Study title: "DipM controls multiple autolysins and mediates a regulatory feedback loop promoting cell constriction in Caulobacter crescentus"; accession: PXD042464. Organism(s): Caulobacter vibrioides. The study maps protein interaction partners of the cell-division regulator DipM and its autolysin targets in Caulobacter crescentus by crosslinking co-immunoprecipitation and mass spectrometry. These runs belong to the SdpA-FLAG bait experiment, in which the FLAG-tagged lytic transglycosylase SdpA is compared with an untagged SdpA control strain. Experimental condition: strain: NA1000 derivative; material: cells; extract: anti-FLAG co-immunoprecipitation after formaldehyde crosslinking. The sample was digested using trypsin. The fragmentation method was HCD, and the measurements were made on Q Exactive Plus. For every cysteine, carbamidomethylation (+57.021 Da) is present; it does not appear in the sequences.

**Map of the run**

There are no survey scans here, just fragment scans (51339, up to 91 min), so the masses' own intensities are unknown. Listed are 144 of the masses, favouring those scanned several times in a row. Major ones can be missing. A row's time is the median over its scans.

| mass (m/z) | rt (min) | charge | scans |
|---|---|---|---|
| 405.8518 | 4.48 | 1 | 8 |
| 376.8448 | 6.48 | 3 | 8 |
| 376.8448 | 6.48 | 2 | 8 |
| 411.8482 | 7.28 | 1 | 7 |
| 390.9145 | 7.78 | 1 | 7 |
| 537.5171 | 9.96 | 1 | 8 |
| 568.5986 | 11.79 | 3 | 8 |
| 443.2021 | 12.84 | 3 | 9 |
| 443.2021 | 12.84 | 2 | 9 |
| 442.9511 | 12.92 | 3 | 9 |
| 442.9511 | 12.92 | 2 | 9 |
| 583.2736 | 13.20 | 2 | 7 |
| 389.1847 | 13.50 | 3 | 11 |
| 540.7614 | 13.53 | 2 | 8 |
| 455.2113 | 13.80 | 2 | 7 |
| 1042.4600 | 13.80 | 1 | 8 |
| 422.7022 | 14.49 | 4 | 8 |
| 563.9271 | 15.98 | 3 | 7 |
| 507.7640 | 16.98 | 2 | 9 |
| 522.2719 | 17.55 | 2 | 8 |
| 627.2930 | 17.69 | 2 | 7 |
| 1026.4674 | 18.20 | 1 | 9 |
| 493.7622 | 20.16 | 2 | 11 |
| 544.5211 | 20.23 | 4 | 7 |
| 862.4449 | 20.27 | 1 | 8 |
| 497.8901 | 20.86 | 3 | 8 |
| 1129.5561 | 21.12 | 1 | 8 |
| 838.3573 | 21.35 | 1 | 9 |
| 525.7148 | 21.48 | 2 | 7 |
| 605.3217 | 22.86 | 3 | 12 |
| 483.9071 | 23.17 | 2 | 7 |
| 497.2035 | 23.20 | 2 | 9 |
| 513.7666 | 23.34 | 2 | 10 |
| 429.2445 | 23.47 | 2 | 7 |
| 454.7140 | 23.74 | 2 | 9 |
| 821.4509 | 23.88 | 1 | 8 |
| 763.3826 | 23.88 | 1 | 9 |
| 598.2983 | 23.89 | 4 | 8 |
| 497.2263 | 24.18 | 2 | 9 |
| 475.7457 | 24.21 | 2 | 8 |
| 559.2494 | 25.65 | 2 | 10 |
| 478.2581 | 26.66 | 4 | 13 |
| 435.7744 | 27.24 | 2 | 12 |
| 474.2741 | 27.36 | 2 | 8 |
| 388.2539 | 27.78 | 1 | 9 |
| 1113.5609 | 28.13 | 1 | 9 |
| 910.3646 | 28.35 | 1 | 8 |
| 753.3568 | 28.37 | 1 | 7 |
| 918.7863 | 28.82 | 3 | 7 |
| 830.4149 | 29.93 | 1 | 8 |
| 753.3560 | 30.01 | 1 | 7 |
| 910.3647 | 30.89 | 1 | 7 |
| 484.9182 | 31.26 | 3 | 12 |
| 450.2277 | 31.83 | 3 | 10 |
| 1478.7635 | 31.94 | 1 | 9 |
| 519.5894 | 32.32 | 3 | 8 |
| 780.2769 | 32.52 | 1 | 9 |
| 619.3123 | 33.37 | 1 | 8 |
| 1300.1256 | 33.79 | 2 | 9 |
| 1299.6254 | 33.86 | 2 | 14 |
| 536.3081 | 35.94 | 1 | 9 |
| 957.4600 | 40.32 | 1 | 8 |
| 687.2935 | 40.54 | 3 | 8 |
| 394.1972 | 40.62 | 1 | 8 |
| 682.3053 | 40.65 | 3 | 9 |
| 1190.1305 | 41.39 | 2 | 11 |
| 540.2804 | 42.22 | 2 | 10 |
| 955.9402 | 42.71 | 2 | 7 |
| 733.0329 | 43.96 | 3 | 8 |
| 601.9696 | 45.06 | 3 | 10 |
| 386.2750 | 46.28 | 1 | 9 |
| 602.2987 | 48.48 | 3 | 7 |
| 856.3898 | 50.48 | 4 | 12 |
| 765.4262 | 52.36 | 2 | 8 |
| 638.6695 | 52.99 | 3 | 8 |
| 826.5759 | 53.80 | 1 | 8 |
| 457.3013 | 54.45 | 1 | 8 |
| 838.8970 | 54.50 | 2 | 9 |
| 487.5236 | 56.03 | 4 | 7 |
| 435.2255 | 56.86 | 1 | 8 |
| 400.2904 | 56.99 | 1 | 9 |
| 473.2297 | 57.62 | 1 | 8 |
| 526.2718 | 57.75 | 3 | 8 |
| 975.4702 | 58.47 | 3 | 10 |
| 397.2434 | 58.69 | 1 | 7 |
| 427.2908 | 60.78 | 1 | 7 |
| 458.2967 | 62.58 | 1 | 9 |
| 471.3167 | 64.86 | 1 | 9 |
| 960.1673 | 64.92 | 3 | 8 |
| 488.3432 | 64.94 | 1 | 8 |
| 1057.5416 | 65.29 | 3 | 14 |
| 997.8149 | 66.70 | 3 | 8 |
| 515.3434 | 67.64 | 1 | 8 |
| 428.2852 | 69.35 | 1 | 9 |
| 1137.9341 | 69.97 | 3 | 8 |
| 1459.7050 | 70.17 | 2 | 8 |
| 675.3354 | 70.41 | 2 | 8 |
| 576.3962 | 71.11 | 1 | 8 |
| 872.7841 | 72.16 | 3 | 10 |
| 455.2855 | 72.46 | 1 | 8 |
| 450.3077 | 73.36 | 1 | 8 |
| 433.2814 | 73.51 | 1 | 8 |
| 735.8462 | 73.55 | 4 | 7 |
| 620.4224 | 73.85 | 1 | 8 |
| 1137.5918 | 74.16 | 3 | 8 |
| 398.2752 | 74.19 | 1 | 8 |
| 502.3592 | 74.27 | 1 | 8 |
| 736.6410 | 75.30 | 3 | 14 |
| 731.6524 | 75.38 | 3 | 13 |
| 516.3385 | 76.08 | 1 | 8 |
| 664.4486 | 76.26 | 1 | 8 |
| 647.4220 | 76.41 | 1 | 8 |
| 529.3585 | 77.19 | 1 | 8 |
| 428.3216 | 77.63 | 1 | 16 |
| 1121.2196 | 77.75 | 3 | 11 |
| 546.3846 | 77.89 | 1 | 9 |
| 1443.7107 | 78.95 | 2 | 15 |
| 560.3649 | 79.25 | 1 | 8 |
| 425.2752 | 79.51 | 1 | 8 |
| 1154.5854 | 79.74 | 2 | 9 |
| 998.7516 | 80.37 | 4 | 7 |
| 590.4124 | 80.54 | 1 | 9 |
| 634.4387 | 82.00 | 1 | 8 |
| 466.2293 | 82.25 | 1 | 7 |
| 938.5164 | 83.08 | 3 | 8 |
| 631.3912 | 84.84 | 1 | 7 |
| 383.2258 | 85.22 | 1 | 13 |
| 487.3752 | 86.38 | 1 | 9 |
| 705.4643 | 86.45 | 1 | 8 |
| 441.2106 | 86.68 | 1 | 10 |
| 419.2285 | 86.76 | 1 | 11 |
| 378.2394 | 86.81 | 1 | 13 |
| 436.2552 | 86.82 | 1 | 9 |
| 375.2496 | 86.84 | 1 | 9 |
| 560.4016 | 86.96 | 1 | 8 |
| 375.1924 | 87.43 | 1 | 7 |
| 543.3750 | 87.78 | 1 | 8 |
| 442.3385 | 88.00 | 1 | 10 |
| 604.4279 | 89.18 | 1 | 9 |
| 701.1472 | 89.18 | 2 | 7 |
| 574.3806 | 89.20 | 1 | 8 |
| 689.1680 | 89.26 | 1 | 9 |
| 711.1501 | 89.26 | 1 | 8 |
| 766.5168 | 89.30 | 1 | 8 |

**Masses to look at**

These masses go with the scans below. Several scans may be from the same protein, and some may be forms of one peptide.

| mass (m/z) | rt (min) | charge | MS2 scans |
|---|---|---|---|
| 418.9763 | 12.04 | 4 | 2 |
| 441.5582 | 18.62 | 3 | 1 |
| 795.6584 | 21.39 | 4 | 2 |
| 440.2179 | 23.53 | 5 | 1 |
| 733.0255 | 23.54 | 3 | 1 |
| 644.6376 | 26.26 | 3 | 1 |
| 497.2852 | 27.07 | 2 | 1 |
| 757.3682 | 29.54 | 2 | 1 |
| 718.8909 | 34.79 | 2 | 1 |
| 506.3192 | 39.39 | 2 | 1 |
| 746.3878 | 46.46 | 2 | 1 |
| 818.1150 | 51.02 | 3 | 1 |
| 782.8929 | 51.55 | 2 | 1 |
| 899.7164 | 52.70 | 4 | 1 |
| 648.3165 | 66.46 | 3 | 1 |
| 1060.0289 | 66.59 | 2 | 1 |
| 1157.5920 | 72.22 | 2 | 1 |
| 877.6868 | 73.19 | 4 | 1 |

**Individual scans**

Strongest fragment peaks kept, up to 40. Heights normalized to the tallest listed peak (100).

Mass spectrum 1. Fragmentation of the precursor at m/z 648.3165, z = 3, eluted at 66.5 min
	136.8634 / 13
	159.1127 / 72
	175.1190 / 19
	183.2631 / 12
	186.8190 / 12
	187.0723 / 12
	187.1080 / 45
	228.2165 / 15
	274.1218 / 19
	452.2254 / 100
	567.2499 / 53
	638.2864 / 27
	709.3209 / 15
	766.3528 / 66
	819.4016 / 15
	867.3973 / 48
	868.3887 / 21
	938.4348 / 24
Proposed peptide: SVLCLFEGVATGAADGYGR (very strong, 99%)
Source protein: Acetolactate synthase (CCNA_00397, A0A0H3C5S6)
Interpreted peaks: {"159.1127": "a2", "175.1190": "y1", "187.0723": "int(EG)", "187.1080": "b2", "274.1218": "int(LC)", "452.2254": "y4", "567.2499": "y5", "638.2864": "y6", "709.3209": "y7", "766.3528": "y8", "867.3973": "y9", "938.4348": "y10"}

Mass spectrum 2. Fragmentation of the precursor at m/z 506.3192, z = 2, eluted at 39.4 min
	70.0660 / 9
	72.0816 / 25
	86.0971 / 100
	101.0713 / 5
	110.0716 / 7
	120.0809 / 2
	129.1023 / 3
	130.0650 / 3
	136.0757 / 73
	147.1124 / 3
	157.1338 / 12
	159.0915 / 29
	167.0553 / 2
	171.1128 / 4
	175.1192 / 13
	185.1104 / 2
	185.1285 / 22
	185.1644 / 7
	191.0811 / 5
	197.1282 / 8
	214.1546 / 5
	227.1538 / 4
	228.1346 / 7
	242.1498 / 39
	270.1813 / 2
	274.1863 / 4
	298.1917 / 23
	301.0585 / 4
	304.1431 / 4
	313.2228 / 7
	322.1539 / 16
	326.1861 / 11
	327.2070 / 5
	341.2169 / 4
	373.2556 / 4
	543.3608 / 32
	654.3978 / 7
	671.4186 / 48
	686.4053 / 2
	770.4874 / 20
Proposed peptide: AGLVQGLVVR (very strong, 99%)
Source protein: Iron-sulfur cluster carrier protein (CCNA_02180, A0A0H3CBE0)
Interpreted peaks: {"72.0816": "immonium V", "86.0971": "immonium L/I", "101.0713": "a2", "171.1128": "int(GL)", "175.1192": "y1", "214.1546": "a3", "228.1346": "int(VQ)", "242.1498": "b3", "270.1813": "int(GLV)", "274.1863": "y2", "313.2228": "a4", "341.2169": "b4", "373.2556": "y3", "543.3608": "y5", "654.3978": "y6-NH3", "671.4186": "y6", "770.4874": "y7"}

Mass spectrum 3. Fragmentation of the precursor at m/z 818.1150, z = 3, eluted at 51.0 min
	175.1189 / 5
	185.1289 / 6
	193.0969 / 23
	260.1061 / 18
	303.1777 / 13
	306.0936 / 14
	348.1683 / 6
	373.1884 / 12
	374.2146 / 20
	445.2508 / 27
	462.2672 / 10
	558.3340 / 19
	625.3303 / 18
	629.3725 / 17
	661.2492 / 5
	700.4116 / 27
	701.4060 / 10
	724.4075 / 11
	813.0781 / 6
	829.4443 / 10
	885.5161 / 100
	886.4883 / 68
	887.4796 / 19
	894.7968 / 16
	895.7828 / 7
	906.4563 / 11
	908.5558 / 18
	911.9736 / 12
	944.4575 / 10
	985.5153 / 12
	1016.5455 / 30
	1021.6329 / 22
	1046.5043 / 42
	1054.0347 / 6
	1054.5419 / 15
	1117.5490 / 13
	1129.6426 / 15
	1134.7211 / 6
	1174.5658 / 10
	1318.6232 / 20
Proposed peptide: ALGGATKPVLLLGSGACGEAALAAAGR (very strong, 99%)
Source protein: Acetolactate synthase (CCNA_00397, A0A0H3C5S6)
Interpreted peaks: {"175.1189": "y1", "185.1289": "b2", "303.1777": "y3", "374.2146": "y4", "445.2508": "y5", "558.3340": "y6", "629.3725": "y7", "700.4116": "y8", "829.4443": "y9", "886.4883": "y10", "908.5558": "b10", "1021.6329": "b11", "1046.5043": "y11", "1117.5490": "y12", "1134.7211": "b12", "1174.5658": "y13", "1318.6232": "y15"}

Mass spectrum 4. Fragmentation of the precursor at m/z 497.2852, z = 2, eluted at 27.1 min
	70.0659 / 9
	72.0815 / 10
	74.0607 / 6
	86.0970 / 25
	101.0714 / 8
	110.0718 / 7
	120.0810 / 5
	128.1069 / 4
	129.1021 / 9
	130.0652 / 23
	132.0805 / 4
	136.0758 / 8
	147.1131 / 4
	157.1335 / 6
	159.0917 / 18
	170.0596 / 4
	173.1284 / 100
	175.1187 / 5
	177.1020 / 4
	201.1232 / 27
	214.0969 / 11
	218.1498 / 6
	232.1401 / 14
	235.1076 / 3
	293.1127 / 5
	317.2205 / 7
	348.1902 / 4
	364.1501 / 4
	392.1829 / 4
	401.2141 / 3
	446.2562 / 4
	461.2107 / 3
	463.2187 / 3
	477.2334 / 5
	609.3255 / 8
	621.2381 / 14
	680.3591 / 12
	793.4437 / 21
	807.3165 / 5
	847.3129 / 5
Proposed peptide: TVLAYEVAK (very strong, 99%)
Source protein: ATP-dependent protease subunit (CCNA_01522, A0A0H3C7K1)
Interpreted peaks: {"72.0815": "immonium V", "74.0607": "a1", "86.0970": "immonium L/I", "129.1021": "y1-H2O", "136.0758": "immonium Y", "147.1131": "y1", "173.1284": "a2", "201.1232": "b2", "218.1498": "y2", "235.1076": "int(AY)", "293.1127": "int(YE)", "317.2205": "y3", "348.1902": "int(LAY)", "364.1501": "int(AYE)", "392.1829": "int(YEV)", "446.2562": "y4", "463.2187": "int(AYEV)", "477.2334": "int(LAYE)", "609.3255": "y5", "680.3591": "y6", "793.4437": "y7"}

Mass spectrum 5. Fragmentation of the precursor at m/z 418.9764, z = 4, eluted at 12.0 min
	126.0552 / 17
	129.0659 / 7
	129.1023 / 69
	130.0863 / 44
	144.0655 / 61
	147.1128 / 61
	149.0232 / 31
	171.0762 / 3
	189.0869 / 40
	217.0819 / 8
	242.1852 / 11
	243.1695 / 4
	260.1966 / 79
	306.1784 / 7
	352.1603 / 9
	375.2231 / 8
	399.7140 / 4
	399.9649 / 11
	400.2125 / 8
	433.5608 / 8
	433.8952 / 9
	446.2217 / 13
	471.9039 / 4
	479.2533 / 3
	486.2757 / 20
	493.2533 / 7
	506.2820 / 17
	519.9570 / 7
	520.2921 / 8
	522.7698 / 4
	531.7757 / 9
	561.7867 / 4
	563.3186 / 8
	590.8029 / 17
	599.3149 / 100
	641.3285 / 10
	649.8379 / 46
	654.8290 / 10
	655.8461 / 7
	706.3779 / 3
Proposed peptide: DTGELRRPHHVDLK (strong, 90%)
Source protein: Large ribosomal subunit protein bL32 (rpmF, B8GW65)
Interpreted peaks: {"129.1023": "y1-H2O", "130.0863": "y1-NH3", "147.1128": "y1", "189.0869": "a2", "217.0819": "b2", "242.1852": "y2-H2O", "243.1695": "y2-NH3", "260.1966": "y2", "306.1784": "y5++", "352.1603": "int(HVD)", "375.2231": "y3", "433.5608": "b11+++", "433.8952": "b11+++ iso1", "471.9039": "b12+++", "486.2757": "y12+++", "519.9570": "y13+++", "520.2921": "y13+++ iso1", "522.7698": "b9-H2O++", "531.7757": "b9++", "641.3285": "b11-NH3++", "649.8379": "b11++"}

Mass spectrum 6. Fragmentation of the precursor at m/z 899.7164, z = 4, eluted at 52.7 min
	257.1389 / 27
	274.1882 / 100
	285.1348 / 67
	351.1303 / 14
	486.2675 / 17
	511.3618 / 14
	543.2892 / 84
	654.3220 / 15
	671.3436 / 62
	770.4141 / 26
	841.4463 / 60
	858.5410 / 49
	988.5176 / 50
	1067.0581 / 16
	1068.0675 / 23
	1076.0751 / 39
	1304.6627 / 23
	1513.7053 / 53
Proposed peptide: KILGVTVFPNADDKPPEVETPDSSAFAVQGPDVR (strong, 90%)
Source protein: Methylmalonyl-CoA mutase beta subunit (CCNA_02458, A0A0H3C946)
Interpreted peaks: {"274.1882": "y2", "486.2675": "y4", "511.3618": "b5", "543.2892": "y5", "654.3220": "y6-NH3", "671.3436": "y6", "770.4141": "y7", "841.4463": "y8", "858.5410": "b8", "988.5176": "y9", "1067.0581": "b20-H2O++", "1076.0751": "b20++", "1304.6627": "b25++"}

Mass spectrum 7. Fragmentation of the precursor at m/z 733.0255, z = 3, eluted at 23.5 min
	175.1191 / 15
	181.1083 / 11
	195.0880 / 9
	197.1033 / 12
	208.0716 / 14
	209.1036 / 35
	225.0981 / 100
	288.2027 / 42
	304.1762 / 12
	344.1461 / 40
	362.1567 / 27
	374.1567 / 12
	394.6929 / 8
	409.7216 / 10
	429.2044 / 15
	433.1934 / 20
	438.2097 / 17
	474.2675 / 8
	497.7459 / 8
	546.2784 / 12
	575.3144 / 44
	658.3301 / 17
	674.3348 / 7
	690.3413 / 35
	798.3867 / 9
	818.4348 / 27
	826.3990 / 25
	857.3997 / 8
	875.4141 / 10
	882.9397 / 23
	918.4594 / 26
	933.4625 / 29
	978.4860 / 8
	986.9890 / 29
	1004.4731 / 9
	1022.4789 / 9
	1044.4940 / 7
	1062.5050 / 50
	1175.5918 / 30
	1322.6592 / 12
Proposed peptide: SHHALGANSFIEDKDTGELR (very strong, 99%)
Source protein: Large ribosomal subunit protein bL32 (rpmF, B8GW65)
Interpreted peaks: {"175.1191": "y1", "181.1083": "int(HA-CO)", "197.1033": "a2", "209.1036": "int(HA)", "225.0981": "b2", "288.2027": "y2", "344.1461": "b3-H2O", "362.1567": "b3", "394.6929": "b8++", "409.7216": "y7++", "429.2044": "b9-H2O++", "433.1934": "b4", "438.2097": "b9++", "474.2675": "y4", "546.2784": "b5", "575.3144": "y5", "658.3301": "y18+++", "674.3348": "b7", "690.3413": "y6", "818.4348": "y7", "826.3990": "y15++", "857.3997": "b9-H2O", "875.4141": "b9", "882.9397": "y16++", "918.4594": "y17++", "933.4625": "y8", "986.9890": "y18++", "1004.4731": "b10-H2O", "1022.4789": "b10", "1044.4940": "y9-H2O", "1062.5050": "y9", "1175.5918": "y10", "1322.6592": "y11"}

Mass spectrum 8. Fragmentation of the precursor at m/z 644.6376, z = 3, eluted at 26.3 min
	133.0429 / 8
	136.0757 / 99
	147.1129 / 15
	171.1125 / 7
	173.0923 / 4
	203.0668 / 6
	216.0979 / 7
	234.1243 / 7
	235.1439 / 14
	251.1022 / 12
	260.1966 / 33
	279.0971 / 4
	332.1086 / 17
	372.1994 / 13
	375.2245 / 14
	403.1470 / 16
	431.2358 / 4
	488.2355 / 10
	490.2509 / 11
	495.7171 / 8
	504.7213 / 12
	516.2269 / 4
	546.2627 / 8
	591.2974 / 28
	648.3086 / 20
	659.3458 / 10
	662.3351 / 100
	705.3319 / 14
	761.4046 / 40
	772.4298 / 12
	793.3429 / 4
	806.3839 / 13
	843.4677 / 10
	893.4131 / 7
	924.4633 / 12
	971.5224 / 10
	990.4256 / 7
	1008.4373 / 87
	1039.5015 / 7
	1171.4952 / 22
Proposed peptide: SQRFEGTSDYVATDDLK (very strong, 99%)
Source protein: ATP-dependent protease subunit (CCNA_01522, A0A0H3C7K1)
Interpreted peaks: {"136.0757": "immonium Y", "147.1129": "y1", "171.1125": "int(VA)", "173.0923": "int(AT)", "203.0668": "int(SD)", "216.0979": "b2", "251.1022": "int(DY-CO)", "260.1966": "y2", "279.0971": "int(DY)", "332.1086": "int(TDD)", "372.1994": "b3", "375.2245": "y3", "403.1470": "int(ATDD)", "490.2509": "y4", "495.7171": "b9-H2O++", "504.7213": "b9++", "591.2974": "y5", "648.3086": "b5", "662.3351": "y6", "705.3319": "b6", "761.4046": "y7", "806.3839": "b7", "893.4131": "b8", "924.4633": "y8", "990.4256": "b9-H2O", "1008.4373": "b9", "1039.5015": "y9", "1171.4952": "b10"}

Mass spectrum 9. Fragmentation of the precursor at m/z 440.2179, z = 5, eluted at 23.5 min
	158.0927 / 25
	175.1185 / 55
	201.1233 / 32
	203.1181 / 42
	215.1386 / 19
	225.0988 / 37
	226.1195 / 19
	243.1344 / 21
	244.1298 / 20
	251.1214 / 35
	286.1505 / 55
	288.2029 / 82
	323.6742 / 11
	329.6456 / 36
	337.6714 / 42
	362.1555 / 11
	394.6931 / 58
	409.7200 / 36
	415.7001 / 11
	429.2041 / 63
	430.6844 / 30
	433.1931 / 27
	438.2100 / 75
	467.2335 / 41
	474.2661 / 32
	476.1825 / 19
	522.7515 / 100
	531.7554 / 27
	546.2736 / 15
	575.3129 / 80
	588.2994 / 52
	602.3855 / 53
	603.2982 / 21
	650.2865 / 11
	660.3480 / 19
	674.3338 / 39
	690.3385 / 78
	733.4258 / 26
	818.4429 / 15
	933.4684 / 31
The same neutral mass as scan 7, in a different charge state and at about the same time. The peaks in common include that scan's y1, y2, y4, y5, y6, y7, y7++ and y8.
Proposed peptide: SHHALGANSFIEDKDTGELR (very strong, 99%)
Source protein: Large ribosomal subunit protein bL32 (rpmF, B8GW65)
Interpreted peaks: {"158.0927": "y1-NH3", "175.1185": "y1", "215.1386": "int(IE-CO)", "225.0988": "b2", "243.1344": "int(IE)", "244.1298": "int(DK)", "288.2029": "y2", "337.6714": "b7++", "362.1555": "b3", "394.6931": "b8++", "409.7200": "y7++", "429.2041": "b9-H2O++", "433.1931": "b4", "438.2100": "b9++", "467.2335": "y8++", "474.2661": "y4", "522.7515": "y9-H2O++", "531.7554": "y9++", "546.2736": "b5", "575.3129": "y5", "588.2994": "y10++", "603.2982": "b6", "674.3338": "b7", "690.3385": "y6", "818.4429": "y7", "933.4684": "y8"}

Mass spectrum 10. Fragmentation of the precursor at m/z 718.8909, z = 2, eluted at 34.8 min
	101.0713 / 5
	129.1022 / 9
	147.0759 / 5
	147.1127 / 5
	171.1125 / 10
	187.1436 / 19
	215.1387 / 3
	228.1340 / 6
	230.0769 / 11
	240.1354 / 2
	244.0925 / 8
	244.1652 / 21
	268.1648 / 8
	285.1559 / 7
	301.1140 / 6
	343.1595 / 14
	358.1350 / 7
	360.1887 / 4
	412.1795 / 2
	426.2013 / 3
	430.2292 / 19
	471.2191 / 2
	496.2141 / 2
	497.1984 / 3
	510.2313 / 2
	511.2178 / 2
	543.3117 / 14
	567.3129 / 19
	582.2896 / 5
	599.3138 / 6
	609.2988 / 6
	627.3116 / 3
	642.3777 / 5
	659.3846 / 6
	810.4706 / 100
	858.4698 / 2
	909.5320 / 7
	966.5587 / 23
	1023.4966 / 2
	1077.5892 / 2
Proposed peptide: LGGDQGVPAVIGEPK (very strong, 99%)
Source protein: Iron-sulfur cluster carrier protein (CCNA_02180, A0A0H3CBE0)
Interpreted peaks: {"101.0713": "immonium Q", "129.1022": "y1-H2O", "147.1127": "y1", "171.1125": "b2", "228.1340": "b3", "230.0769": "int(GGD)", "244.0925": "int(DQ)", "244.1652": "y2", "268.1648": "int(VPA)", "285.1559": "int(QGV)", "301.1140": "int(GDQ)", "343.1595": "b4", "358.1350": "int(GGDQ)", "430.2292": "y4", "471.2191": "b5", "510.2313": "b6-H2O", "511.2178": "b6-NH3", "543.3117": "y5", "567.3129": "int(PAVIGE)", "599.3138": "a7", "609.2988": "b7-H2O", "627.3116": "b7", "642.3777": "y6", "810.4706": "y8", "909.5320": "y9", "966.5587": "y10", "1077.5892": "y11-NH3"}

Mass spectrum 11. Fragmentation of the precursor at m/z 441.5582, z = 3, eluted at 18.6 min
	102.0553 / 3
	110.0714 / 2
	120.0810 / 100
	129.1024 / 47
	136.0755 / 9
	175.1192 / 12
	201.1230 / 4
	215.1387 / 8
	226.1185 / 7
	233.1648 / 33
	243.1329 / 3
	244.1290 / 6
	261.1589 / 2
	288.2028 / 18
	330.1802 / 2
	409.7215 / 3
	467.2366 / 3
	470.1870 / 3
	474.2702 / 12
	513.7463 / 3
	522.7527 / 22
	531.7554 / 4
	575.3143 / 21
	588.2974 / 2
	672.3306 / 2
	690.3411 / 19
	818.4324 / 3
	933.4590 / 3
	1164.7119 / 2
Compared with scan 9, the neutral mass is about 874.40 Da lighter. The peaks in common include that scan's y5, y6, y7, y7++, y8, y8++, y9++ and y10++.
Proposed peptide: FIEDKDTGELR (very strong, 99%)
Source protein: Large ribosomal subunit protein bL32 (rpmF, B8GW65)
Interpreted peaks: {"102.0553": "immonium E", "120.0810": "immonium F", "175.1192": "y1", "215.1387": "int(IE-CO)", "233.1648": "a2", "243.1329": "int(IE)", "244.1290": "int(DK)", "261.1589": "b2", "288.2028": "y2", "409.7215": "y7++", "467.2366": "y8++", "474.2702": "y4", "522.7527": "y9-H2O++", "531.7554": "y9++", "575.3143": "y5", "588.2974": "y10++", "672.3306": "y6-H2O", "690.3411": "y6", "818.4324": "y7", "933.4590": "y8"}

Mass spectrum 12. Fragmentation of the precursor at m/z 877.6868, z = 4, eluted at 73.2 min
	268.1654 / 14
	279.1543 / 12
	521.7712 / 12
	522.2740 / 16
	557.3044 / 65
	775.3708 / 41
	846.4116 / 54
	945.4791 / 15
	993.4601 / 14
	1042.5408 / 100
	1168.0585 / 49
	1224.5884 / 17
Proposed peptide: ETEVRPSDLIWSMVVHEGEGTIPVASMPGVER (weak, 60%)
Source protein: Delta-aminolevulinic acid dehydratase (CCNA_01409, A0A0H3C809), if the peptide is right
Interpreted peaks: {"268.1654": "int(PVA)", "279.1543": "y5++", "521.7712": "y10++", "522.2740": "y10++ iso1", "557.3044": "y5", "775.3708": "y7", "846.4116": "y8", "945.4791": "y9", "1042.5408": "y10", "1168.0585": "b21-H2O++", "1224.5884": "b22-H2O++"}

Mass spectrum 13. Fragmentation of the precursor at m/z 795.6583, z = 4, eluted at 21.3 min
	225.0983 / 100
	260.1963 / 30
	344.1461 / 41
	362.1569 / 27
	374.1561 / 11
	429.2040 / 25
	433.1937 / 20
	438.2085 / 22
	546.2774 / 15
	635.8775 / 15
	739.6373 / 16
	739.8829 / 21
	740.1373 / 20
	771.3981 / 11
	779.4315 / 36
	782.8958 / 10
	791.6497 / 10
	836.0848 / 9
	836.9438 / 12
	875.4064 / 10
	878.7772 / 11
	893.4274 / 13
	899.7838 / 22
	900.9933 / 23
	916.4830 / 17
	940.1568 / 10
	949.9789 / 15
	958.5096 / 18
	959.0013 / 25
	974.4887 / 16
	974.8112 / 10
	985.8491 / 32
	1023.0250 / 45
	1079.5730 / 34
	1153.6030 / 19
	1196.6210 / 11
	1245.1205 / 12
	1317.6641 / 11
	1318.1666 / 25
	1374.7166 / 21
Compared with scan 7, the neutral mass is about 982.55 Da heavier. Shared peaks include scan 7's b2, b3, b4, b5, b9 and b9++. Shifted by that mass, divided by the ion's charge: scan 7's y7++ to 900.9933 (y15++ here), y15++ to 1317.6641 (y23++ here), y18+++ to 985.8491 (y26+++ here).
Proposed peptide: SHHALGANSFIEDKDTGELRRPHHVDLK (very strong, 99%)
Source protein: Large ribosomal subunit protein bL32 (rpmF, B8GW65)
Interpreted peaks: {"225.0983": "b2", "260.1963": "y2", "344.1461": "b3-H2O", "362.1569": "b3", "429.2040": "b9-H2O++", "433.1937": "b4", "438.2085": "b9++", "546.2774": "b5", "635.8775": "y10++", "739.6373": "y26++++", "739.8829": "y26++++ iso1", "740.1373": "y26++++ iso2", "779.4315": "y13++", "836.9438": "y14++", "875.4064": "b9", "878.7772": "y23+++", "900.9933": "y15++", "916.4830": "y24+++", "940.1568": "y25+++", "958.5096": "y16++", "985.8491": "y26+++", "1023.0250": "y17++", "1079.5730": "y18++", "1196.6210": "y20++", "1245.1205": "y21-NH3++", "1317.6641": "y23++", "1318.1666": "y23++ iso1"}

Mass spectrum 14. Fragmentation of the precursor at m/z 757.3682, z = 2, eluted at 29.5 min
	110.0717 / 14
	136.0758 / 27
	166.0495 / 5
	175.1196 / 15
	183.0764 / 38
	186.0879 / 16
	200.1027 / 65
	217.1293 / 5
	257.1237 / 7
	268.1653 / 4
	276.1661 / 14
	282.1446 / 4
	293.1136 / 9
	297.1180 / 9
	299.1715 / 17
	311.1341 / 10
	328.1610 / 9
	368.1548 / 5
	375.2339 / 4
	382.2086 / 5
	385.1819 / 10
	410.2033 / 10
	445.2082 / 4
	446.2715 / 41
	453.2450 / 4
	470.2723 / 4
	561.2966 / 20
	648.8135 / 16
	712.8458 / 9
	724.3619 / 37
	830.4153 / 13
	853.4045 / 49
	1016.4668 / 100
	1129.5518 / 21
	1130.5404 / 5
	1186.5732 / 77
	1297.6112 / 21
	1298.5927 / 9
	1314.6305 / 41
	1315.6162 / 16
Proposed peptide: AQQGLYEYDAVTR (very strong, 99%)
Source protein: ATP-dependent protease subunit (CCNA_01522, A0A0H3C7K1)
Interpreted peaks: {"136.0758": "immonium Y", "175.1196": "y1", "183.0764": "b2-NH3", "186.0879": "int(QG)", "200.1027": "b2", "257.1237": "int(QQ)", "276.1661": "y2", "293.1136": "int(YE)", "299.1715": "int(QGL)", "311.1341": "b3-NH3", "328.1610": "b3", "368.1548": "b4-NH3", "375.2339": "y3", "385.1819": "b4", "446.2715": "y4", "561.2966": "y5", "648.8135": "y11-H2O++", "712.8458": "y12-H2O++", "724.3619": "y6", "853.4045": "y7", "1016.4668": "y8", "1129.5518": "y9", "1186.5732": "y10", "1297.6112": "y11-NH3", "1314.6305": "y11"}

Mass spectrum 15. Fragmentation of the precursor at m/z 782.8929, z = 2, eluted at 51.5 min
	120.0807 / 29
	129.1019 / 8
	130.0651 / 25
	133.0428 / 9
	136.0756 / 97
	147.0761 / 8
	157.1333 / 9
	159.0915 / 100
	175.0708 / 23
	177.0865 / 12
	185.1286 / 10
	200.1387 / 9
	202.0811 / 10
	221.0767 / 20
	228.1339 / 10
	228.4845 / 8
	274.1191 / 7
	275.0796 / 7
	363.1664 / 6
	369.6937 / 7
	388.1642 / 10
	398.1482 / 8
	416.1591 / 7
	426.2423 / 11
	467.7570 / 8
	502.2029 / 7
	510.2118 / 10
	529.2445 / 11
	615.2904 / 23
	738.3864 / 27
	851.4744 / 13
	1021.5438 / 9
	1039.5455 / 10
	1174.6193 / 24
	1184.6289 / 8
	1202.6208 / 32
Proposed peptide: QRPDVAAITSYWSA (strong, 90%)
Source protein: Putative NAD(P)H nitroreductase (CCNA_02736, A0A0H3CCZ5)
Interpreted peaks: {"136.0756": "immonium Y", "157.1333": "int(AI-CO)", "159.0915": "immonium W", "177.0865": "y2", "185.1286": "int(AI)", "274.1191": "int(WS)", "363.1664": "y3", "369.6937": "b7++", "426.2423": "b8++", "467.7570": "b9-H2O++", "738.3864": "b7", "851.4744": "b8", "1021.5438": "b10-H2O", "1039.5455": "b10", "1174.6193": "a11", "1184.6289": "b11-H2O", "1202.6208": "b11"}

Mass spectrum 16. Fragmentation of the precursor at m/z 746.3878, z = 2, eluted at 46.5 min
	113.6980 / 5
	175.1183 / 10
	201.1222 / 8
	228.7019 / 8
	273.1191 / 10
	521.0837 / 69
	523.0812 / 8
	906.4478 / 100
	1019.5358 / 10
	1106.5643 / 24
Proposed peptide: LSGQSLPVFMQER (strong, 90%)
Source protein: Beta-lactamase family protein (CCNA_01638, A0A0H3C8K6)
Interpreted peaks: {"175.1183": "y1", "201.1222": "b2", "273.1191": "int(SGQ)", "906.4478": "y7", "1019.5358": "y8", "1106.5643": "y9"}

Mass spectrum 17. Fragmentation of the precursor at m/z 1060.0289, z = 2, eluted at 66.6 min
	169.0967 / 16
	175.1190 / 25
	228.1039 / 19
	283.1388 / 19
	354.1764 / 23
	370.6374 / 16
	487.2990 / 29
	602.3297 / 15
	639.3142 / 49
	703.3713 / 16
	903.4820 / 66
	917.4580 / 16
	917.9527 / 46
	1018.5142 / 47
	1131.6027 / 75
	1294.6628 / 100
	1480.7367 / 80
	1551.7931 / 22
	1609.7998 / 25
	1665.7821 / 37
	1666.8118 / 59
Proposed peptide: VADPAGGAWYLDSLTDQLAR (very strong, 99%)
Source protein: Methylmalonyl-CoA mutase beta subunit (CCNA_02458, A0A0H3C946)
Interpreted peaks: {"169.0967": "int(PA)", "175.1190": "y1", "283.1388": "int(PAGG)", "354.1764": "int(PAGGA)", "487.2990": "y4", "602.3297": "y5", "639.3142": "b8", "703.3713": "y6", "903.4820": "y8", "917.4580": "y17++", "1018.5142": "y9", "1131.6027": "y10", "1294.6628": "y11", "1480.7367": "y12", "1551.7931": "y13"}

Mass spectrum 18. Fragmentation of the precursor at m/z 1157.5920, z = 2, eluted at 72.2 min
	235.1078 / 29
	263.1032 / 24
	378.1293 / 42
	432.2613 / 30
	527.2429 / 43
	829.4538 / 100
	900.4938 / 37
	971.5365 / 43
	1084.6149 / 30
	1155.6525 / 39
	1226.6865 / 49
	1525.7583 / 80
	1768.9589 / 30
Proposed peptide: DFDAPLNSDIAALAAPNSVWVK (strong, 90%)
Source protein: Acetolactate synthase (CCNA_00397, A0A0H3C5S6)
Interpreted peaks: {"235.1078": "a2", "263.1032": "b2", "378.1293": "b3", "432.2613": "y3", "527.2429": "int(PLNSD)", "829.4538": "y7", "900.4938": "y8", "971.5365": "y9", "1084.6149": "y10", "1155.6525": "y11", "1226.6865": "y12", "1768.9589": "y17"}

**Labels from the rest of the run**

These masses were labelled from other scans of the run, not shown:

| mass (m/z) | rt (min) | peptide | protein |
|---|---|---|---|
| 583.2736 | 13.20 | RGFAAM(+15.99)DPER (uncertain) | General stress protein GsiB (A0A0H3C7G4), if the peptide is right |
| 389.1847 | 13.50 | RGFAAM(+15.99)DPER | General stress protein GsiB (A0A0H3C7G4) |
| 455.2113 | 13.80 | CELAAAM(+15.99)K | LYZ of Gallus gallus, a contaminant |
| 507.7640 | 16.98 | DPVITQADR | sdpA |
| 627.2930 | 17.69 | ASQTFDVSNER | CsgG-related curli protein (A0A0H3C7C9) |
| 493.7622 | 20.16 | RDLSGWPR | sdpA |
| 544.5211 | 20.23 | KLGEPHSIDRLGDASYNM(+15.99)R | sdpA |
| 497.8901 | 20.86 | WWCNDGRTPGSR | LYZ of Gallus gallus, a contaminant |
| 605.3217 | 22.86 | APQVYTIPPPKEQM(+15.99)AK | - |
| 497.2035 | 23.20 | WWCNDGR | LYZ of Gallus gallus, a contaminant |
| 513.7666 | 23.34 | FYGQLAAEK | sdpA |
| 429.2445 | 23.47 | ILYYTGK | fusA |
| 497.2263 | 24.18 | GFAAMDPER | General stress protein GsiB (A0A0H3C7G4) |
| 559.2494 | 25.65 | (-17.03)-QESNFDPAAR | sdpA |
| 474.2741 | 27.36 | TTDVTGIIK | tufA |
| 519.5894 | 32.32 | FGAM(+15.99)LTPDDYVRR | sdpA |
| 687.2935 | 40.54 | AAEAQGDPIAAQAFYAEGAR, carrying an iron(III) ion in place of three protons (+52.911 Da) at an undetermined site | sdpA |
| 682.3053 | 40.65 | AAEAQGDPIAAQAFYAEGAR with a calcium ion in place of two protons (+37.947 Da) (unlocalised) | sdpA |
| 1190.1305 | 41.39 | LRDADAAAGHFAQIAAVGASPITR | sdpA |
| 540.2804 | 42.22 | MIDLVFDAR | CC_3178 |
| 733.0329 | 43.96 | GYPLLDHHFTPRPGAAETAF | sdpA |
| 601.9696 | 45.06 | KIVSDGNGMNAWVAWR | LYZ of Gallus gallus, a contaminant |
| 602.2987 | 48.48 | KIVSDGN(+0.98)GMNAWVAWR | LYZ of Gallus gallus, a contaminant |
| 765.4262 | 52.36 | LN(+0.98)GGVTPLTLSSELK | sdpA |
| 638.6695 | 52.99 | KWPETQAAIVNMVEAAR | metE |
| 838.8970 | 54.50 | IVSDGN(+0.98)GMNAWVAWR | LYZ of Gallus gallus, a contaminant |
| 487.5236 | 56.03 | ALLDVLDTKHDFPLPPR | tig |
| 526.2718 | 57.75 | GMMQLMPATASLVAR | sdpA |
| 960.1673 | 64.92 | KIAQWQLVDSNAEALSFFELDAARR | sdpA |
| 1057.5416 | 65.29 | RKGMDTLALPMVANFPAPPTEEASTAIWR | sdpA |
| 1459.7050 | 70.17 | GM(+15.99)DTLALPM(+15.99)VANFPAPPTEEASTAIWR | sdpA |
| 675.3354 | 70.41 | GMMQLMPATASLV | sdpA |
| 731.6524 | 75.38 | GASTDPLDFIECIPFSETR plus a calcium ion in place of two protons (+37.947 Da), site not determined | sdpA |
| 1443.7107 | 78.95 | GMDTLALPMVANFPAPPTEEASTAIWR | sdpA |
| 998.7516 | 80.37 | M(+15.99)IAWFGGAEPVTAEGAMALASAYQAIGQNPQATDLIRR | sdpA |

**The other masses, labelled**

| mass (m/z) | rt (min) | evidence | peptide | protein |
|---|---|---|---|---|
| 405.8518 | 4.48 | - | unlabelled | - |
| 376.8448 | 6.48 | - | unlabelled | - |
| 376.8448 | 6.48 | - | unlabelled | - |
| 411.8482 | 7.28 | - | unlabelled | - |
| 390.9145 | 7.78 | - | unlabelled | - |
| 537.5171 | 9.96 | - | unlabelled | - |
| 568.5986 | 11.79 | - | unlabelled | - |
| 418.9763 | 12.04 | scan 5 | DTGELRRPHHVDLK | rpmF |
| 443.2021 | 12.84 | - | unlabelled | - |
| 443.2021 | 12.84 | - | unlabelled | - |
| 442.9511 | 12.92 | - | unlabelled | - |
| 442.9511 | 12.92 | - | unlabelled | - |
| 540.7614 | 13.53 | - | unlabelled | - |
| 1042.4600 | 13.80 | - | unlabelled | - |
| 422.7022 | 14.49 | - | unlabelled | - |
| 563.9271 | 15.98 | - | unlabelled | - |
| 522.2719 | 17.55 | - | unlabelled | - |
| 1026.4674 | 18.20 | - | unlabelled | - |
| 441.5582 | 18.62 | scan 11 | FIEDKDTGELR | rpmF |
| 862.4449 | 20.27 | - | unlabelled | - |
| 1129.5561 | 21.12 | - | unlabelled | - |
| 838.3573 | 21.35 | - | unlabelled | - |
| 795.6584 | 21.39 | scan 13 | SHHALGANSFIEDKDTGELRRPHHVDLK | rpmF |
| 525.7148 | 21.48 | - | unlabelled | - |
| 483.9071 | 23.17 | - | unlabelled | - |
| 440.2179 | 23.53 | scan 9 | SHHALGANSFIEDKDTGELR | rpmF |
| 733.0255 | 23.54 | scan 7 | SHHALGANSFIEDKDTGELR | rpmF |
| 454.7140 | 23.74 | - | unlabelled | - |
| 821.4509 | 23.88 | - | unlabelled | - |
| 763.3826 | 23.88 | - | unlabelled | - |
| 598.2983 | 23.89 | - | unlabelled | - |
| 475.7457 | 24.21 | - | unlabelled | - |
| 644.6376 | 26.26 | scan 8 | SQRFEGTSDYVATDDLK | ATP-dependent protease subunit (A0A0H3C7K1) |
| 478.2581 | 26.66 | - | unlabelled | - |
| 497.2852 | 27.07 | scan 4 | TVLAYEVAK | ATP-dependent protease subunit (A0A0H3C7K1) |
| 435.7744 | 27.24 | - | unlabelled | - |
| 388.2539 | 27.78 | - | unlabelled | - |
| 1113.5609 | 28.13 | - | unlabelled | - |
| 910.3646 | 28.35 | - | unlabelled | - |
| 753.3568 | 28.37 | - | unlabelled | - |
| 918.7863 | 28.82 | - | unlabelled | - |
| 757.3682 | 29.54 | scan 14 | AQQGLYEYDAVTR | ATP-dependent protease subunit (A0A0H3C7K1) |
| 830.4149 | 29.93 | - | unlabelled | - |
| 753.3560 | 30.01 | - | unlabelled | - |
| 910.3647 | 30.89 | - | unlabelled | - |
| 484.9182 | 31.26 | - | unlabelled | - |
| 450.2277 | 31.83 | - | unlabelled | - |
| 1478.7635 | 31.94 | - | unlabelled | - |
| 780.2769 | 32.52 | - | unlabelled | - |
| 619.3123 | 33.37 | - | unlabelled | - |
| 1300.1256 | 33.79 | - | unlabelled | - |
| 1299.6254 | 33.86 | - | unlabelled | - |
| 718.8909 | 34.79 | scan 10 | LGGDQGVPAVIGEPK | Iron-sulfur cluster carrier protein (A0A0H3CBE0) |
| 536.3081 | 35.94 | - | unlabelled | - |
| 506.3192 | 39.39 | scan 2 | AGLVQGLVVR | Iron-sulfur cluster carrier protein (A0A0H3CBE0) |
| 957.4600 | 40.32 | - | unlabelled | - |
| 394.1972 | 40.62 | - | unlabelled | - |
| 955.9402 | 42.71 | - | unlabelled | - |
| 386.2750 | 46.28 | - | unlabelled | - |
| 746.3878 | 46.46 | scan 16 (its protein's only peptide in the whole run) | LSGQSLPVFMQER | Beta-lactamase family protein (A0A0H3C8K6) (rests on one peptide) |
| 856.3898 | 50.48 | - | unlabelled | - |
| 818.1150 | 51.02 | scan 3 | ALGGATKPVLLLGSGACGEAALAAAGR | Acetolactate synthase (A0A0H3C5S6) |
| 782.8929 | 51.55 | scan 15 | QRPDVAAITSYWSA | Putative NAD(P)H nitroreductase (A0A0H3CCZ5) |
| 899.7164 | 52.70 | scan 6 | KILGVTVFPNADDKPPEVETPDSSAFAVQGPDVR | Methylmalonyl-CoA mutase beta subunit (A0A0H3C946) |
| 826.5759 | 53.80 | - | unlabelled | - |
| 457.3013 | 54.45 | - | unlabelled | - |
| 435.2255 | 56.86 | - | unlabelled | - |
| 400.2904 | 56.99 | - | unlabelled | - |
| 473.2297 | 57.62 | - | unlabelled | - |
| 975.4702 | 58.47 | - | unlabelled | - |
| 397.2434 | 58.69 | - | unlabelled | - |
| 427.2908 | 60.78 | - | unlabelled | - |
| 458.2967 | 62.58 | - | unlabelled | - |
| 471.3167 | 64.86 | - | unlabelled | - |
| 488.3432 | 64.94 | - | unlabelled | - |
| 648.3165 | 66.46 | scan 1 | SVLCLFEGVATGAADGYGR | Acetolactate synthase (A0A0H3C5S6) |
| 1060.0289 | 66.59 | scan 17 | VADPAGGAWYLDSLTDQLAR | Methylmalonyl-CoA mutase beta subunit (A0A0H3C946) |
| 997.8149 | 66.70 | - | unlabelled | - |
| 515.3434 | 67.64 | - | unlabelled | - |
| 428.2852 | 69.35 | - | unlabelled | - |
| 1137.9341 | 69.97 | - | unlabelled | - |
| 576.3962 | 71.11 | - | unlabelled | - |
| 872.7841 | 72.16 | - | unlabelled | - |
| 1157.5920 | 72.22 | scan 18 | DFDAPLNSDIAALAAPNSVWVK | Acetolactate synthase (A0A0H3C5S6) |
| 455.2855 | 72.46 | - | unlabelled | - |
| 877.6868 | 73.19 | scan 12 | ETEVRPSDLIWSMVVHEGEGTIPVASMPGVER (uncertain) | Delta-aminolevulinic acid dehydratase (A0A0H3C809), if the peptide is right |
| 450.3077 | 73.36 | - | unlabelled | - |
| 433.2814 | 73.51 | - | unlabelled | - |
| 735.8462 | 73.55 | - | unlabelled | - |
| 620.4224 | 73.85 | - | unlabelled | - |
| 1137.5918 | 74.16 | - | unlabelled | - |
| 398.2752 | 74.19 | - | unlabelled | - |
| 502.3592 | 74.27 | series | likely a PEG-type polymer or detergent, one of a series with steps of C2H4O | - |
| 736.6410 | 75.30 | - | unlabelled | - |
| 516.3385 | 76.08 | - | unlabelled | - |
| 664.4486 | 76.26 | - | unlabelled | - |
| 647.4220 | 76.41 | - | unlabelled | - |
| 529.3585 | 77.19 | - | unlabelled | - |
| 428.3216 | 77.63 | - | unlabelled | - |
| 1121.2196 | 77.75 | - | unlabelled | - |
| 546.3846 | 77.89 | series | likely a PEG-type polymer or detergent, one of a series with steps of C2H4O | - |
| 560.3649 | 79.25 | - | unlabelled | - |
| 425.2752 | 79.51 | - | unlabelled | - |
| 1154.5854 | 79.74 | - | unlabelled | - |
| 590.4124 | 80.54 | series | likely a PEG-type polymer or detergent, one of a series with steps of C2H4O | - |
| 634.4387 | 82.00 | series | likely a PEG-type polymer or detergent, one of a series with steps of C2H4O | - |
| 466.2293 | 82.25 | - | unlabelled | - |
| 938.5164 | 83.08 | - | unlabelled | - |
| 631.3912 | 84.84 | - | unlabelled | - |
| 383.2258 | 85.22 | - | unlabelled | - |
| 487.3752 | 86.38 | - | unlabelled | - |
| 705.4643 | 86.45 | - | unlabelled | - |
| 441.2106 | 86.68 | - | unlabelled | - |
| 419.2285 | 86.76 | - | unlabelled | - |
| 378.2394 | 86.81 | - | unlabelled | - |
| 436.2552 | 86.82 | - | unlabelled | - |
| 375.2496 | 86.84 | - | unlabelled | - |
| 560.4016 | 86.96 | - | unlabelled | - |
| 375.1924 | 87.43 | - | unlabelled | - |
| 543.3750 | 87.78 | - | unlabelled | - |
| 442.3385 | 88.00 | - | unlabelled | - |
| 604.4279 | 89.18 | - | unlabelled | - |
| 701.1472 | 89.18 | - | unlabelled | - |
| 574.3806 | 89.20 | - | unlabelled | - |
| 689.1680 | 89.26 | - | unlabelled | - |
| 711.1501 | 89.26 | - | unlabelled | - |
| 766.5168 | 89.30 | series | likely a PEG-type polymer or detergent, one of a series with steps of C2H4O | - |

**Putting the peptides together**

- Scans 1, 3 and 18: 3 peptides of Acetolactate synthase (CCNA_00397, A0A0H3C5S6). These scans cover residues 42-60, 106-127 and 193-219 of its 512 residues.
- Scans 2 and 10: 2 peptides of Iron-sulfur cluster carrier protein (CCNA_02180, A0A0H3CBE0). These scans cover residues 27-36 and 332-346 of its 366 residues.
- Scans 4, 8 and 14: 3 peptides of ATP-dependent protease subunit (CCNA_01522, A0A0H3C7K1). These scans cover residues 2-18, 42-50 and 67-79 of its 289 residues.
- Scans 5, 7, 9, 11 and 13: 4 peptides of Large ribosomal subunit protein bL32 (rpmF, B8GW65). These scans cover residues 18-45 of its 60 residues.
- Scans 6 and 17: 2 peptides of Methylmalonyl-CoA mutase beta subunit (CCNA_02458, A0A0H3C946). These scans cover residues 363-382 and 427-460 of its 483 residues.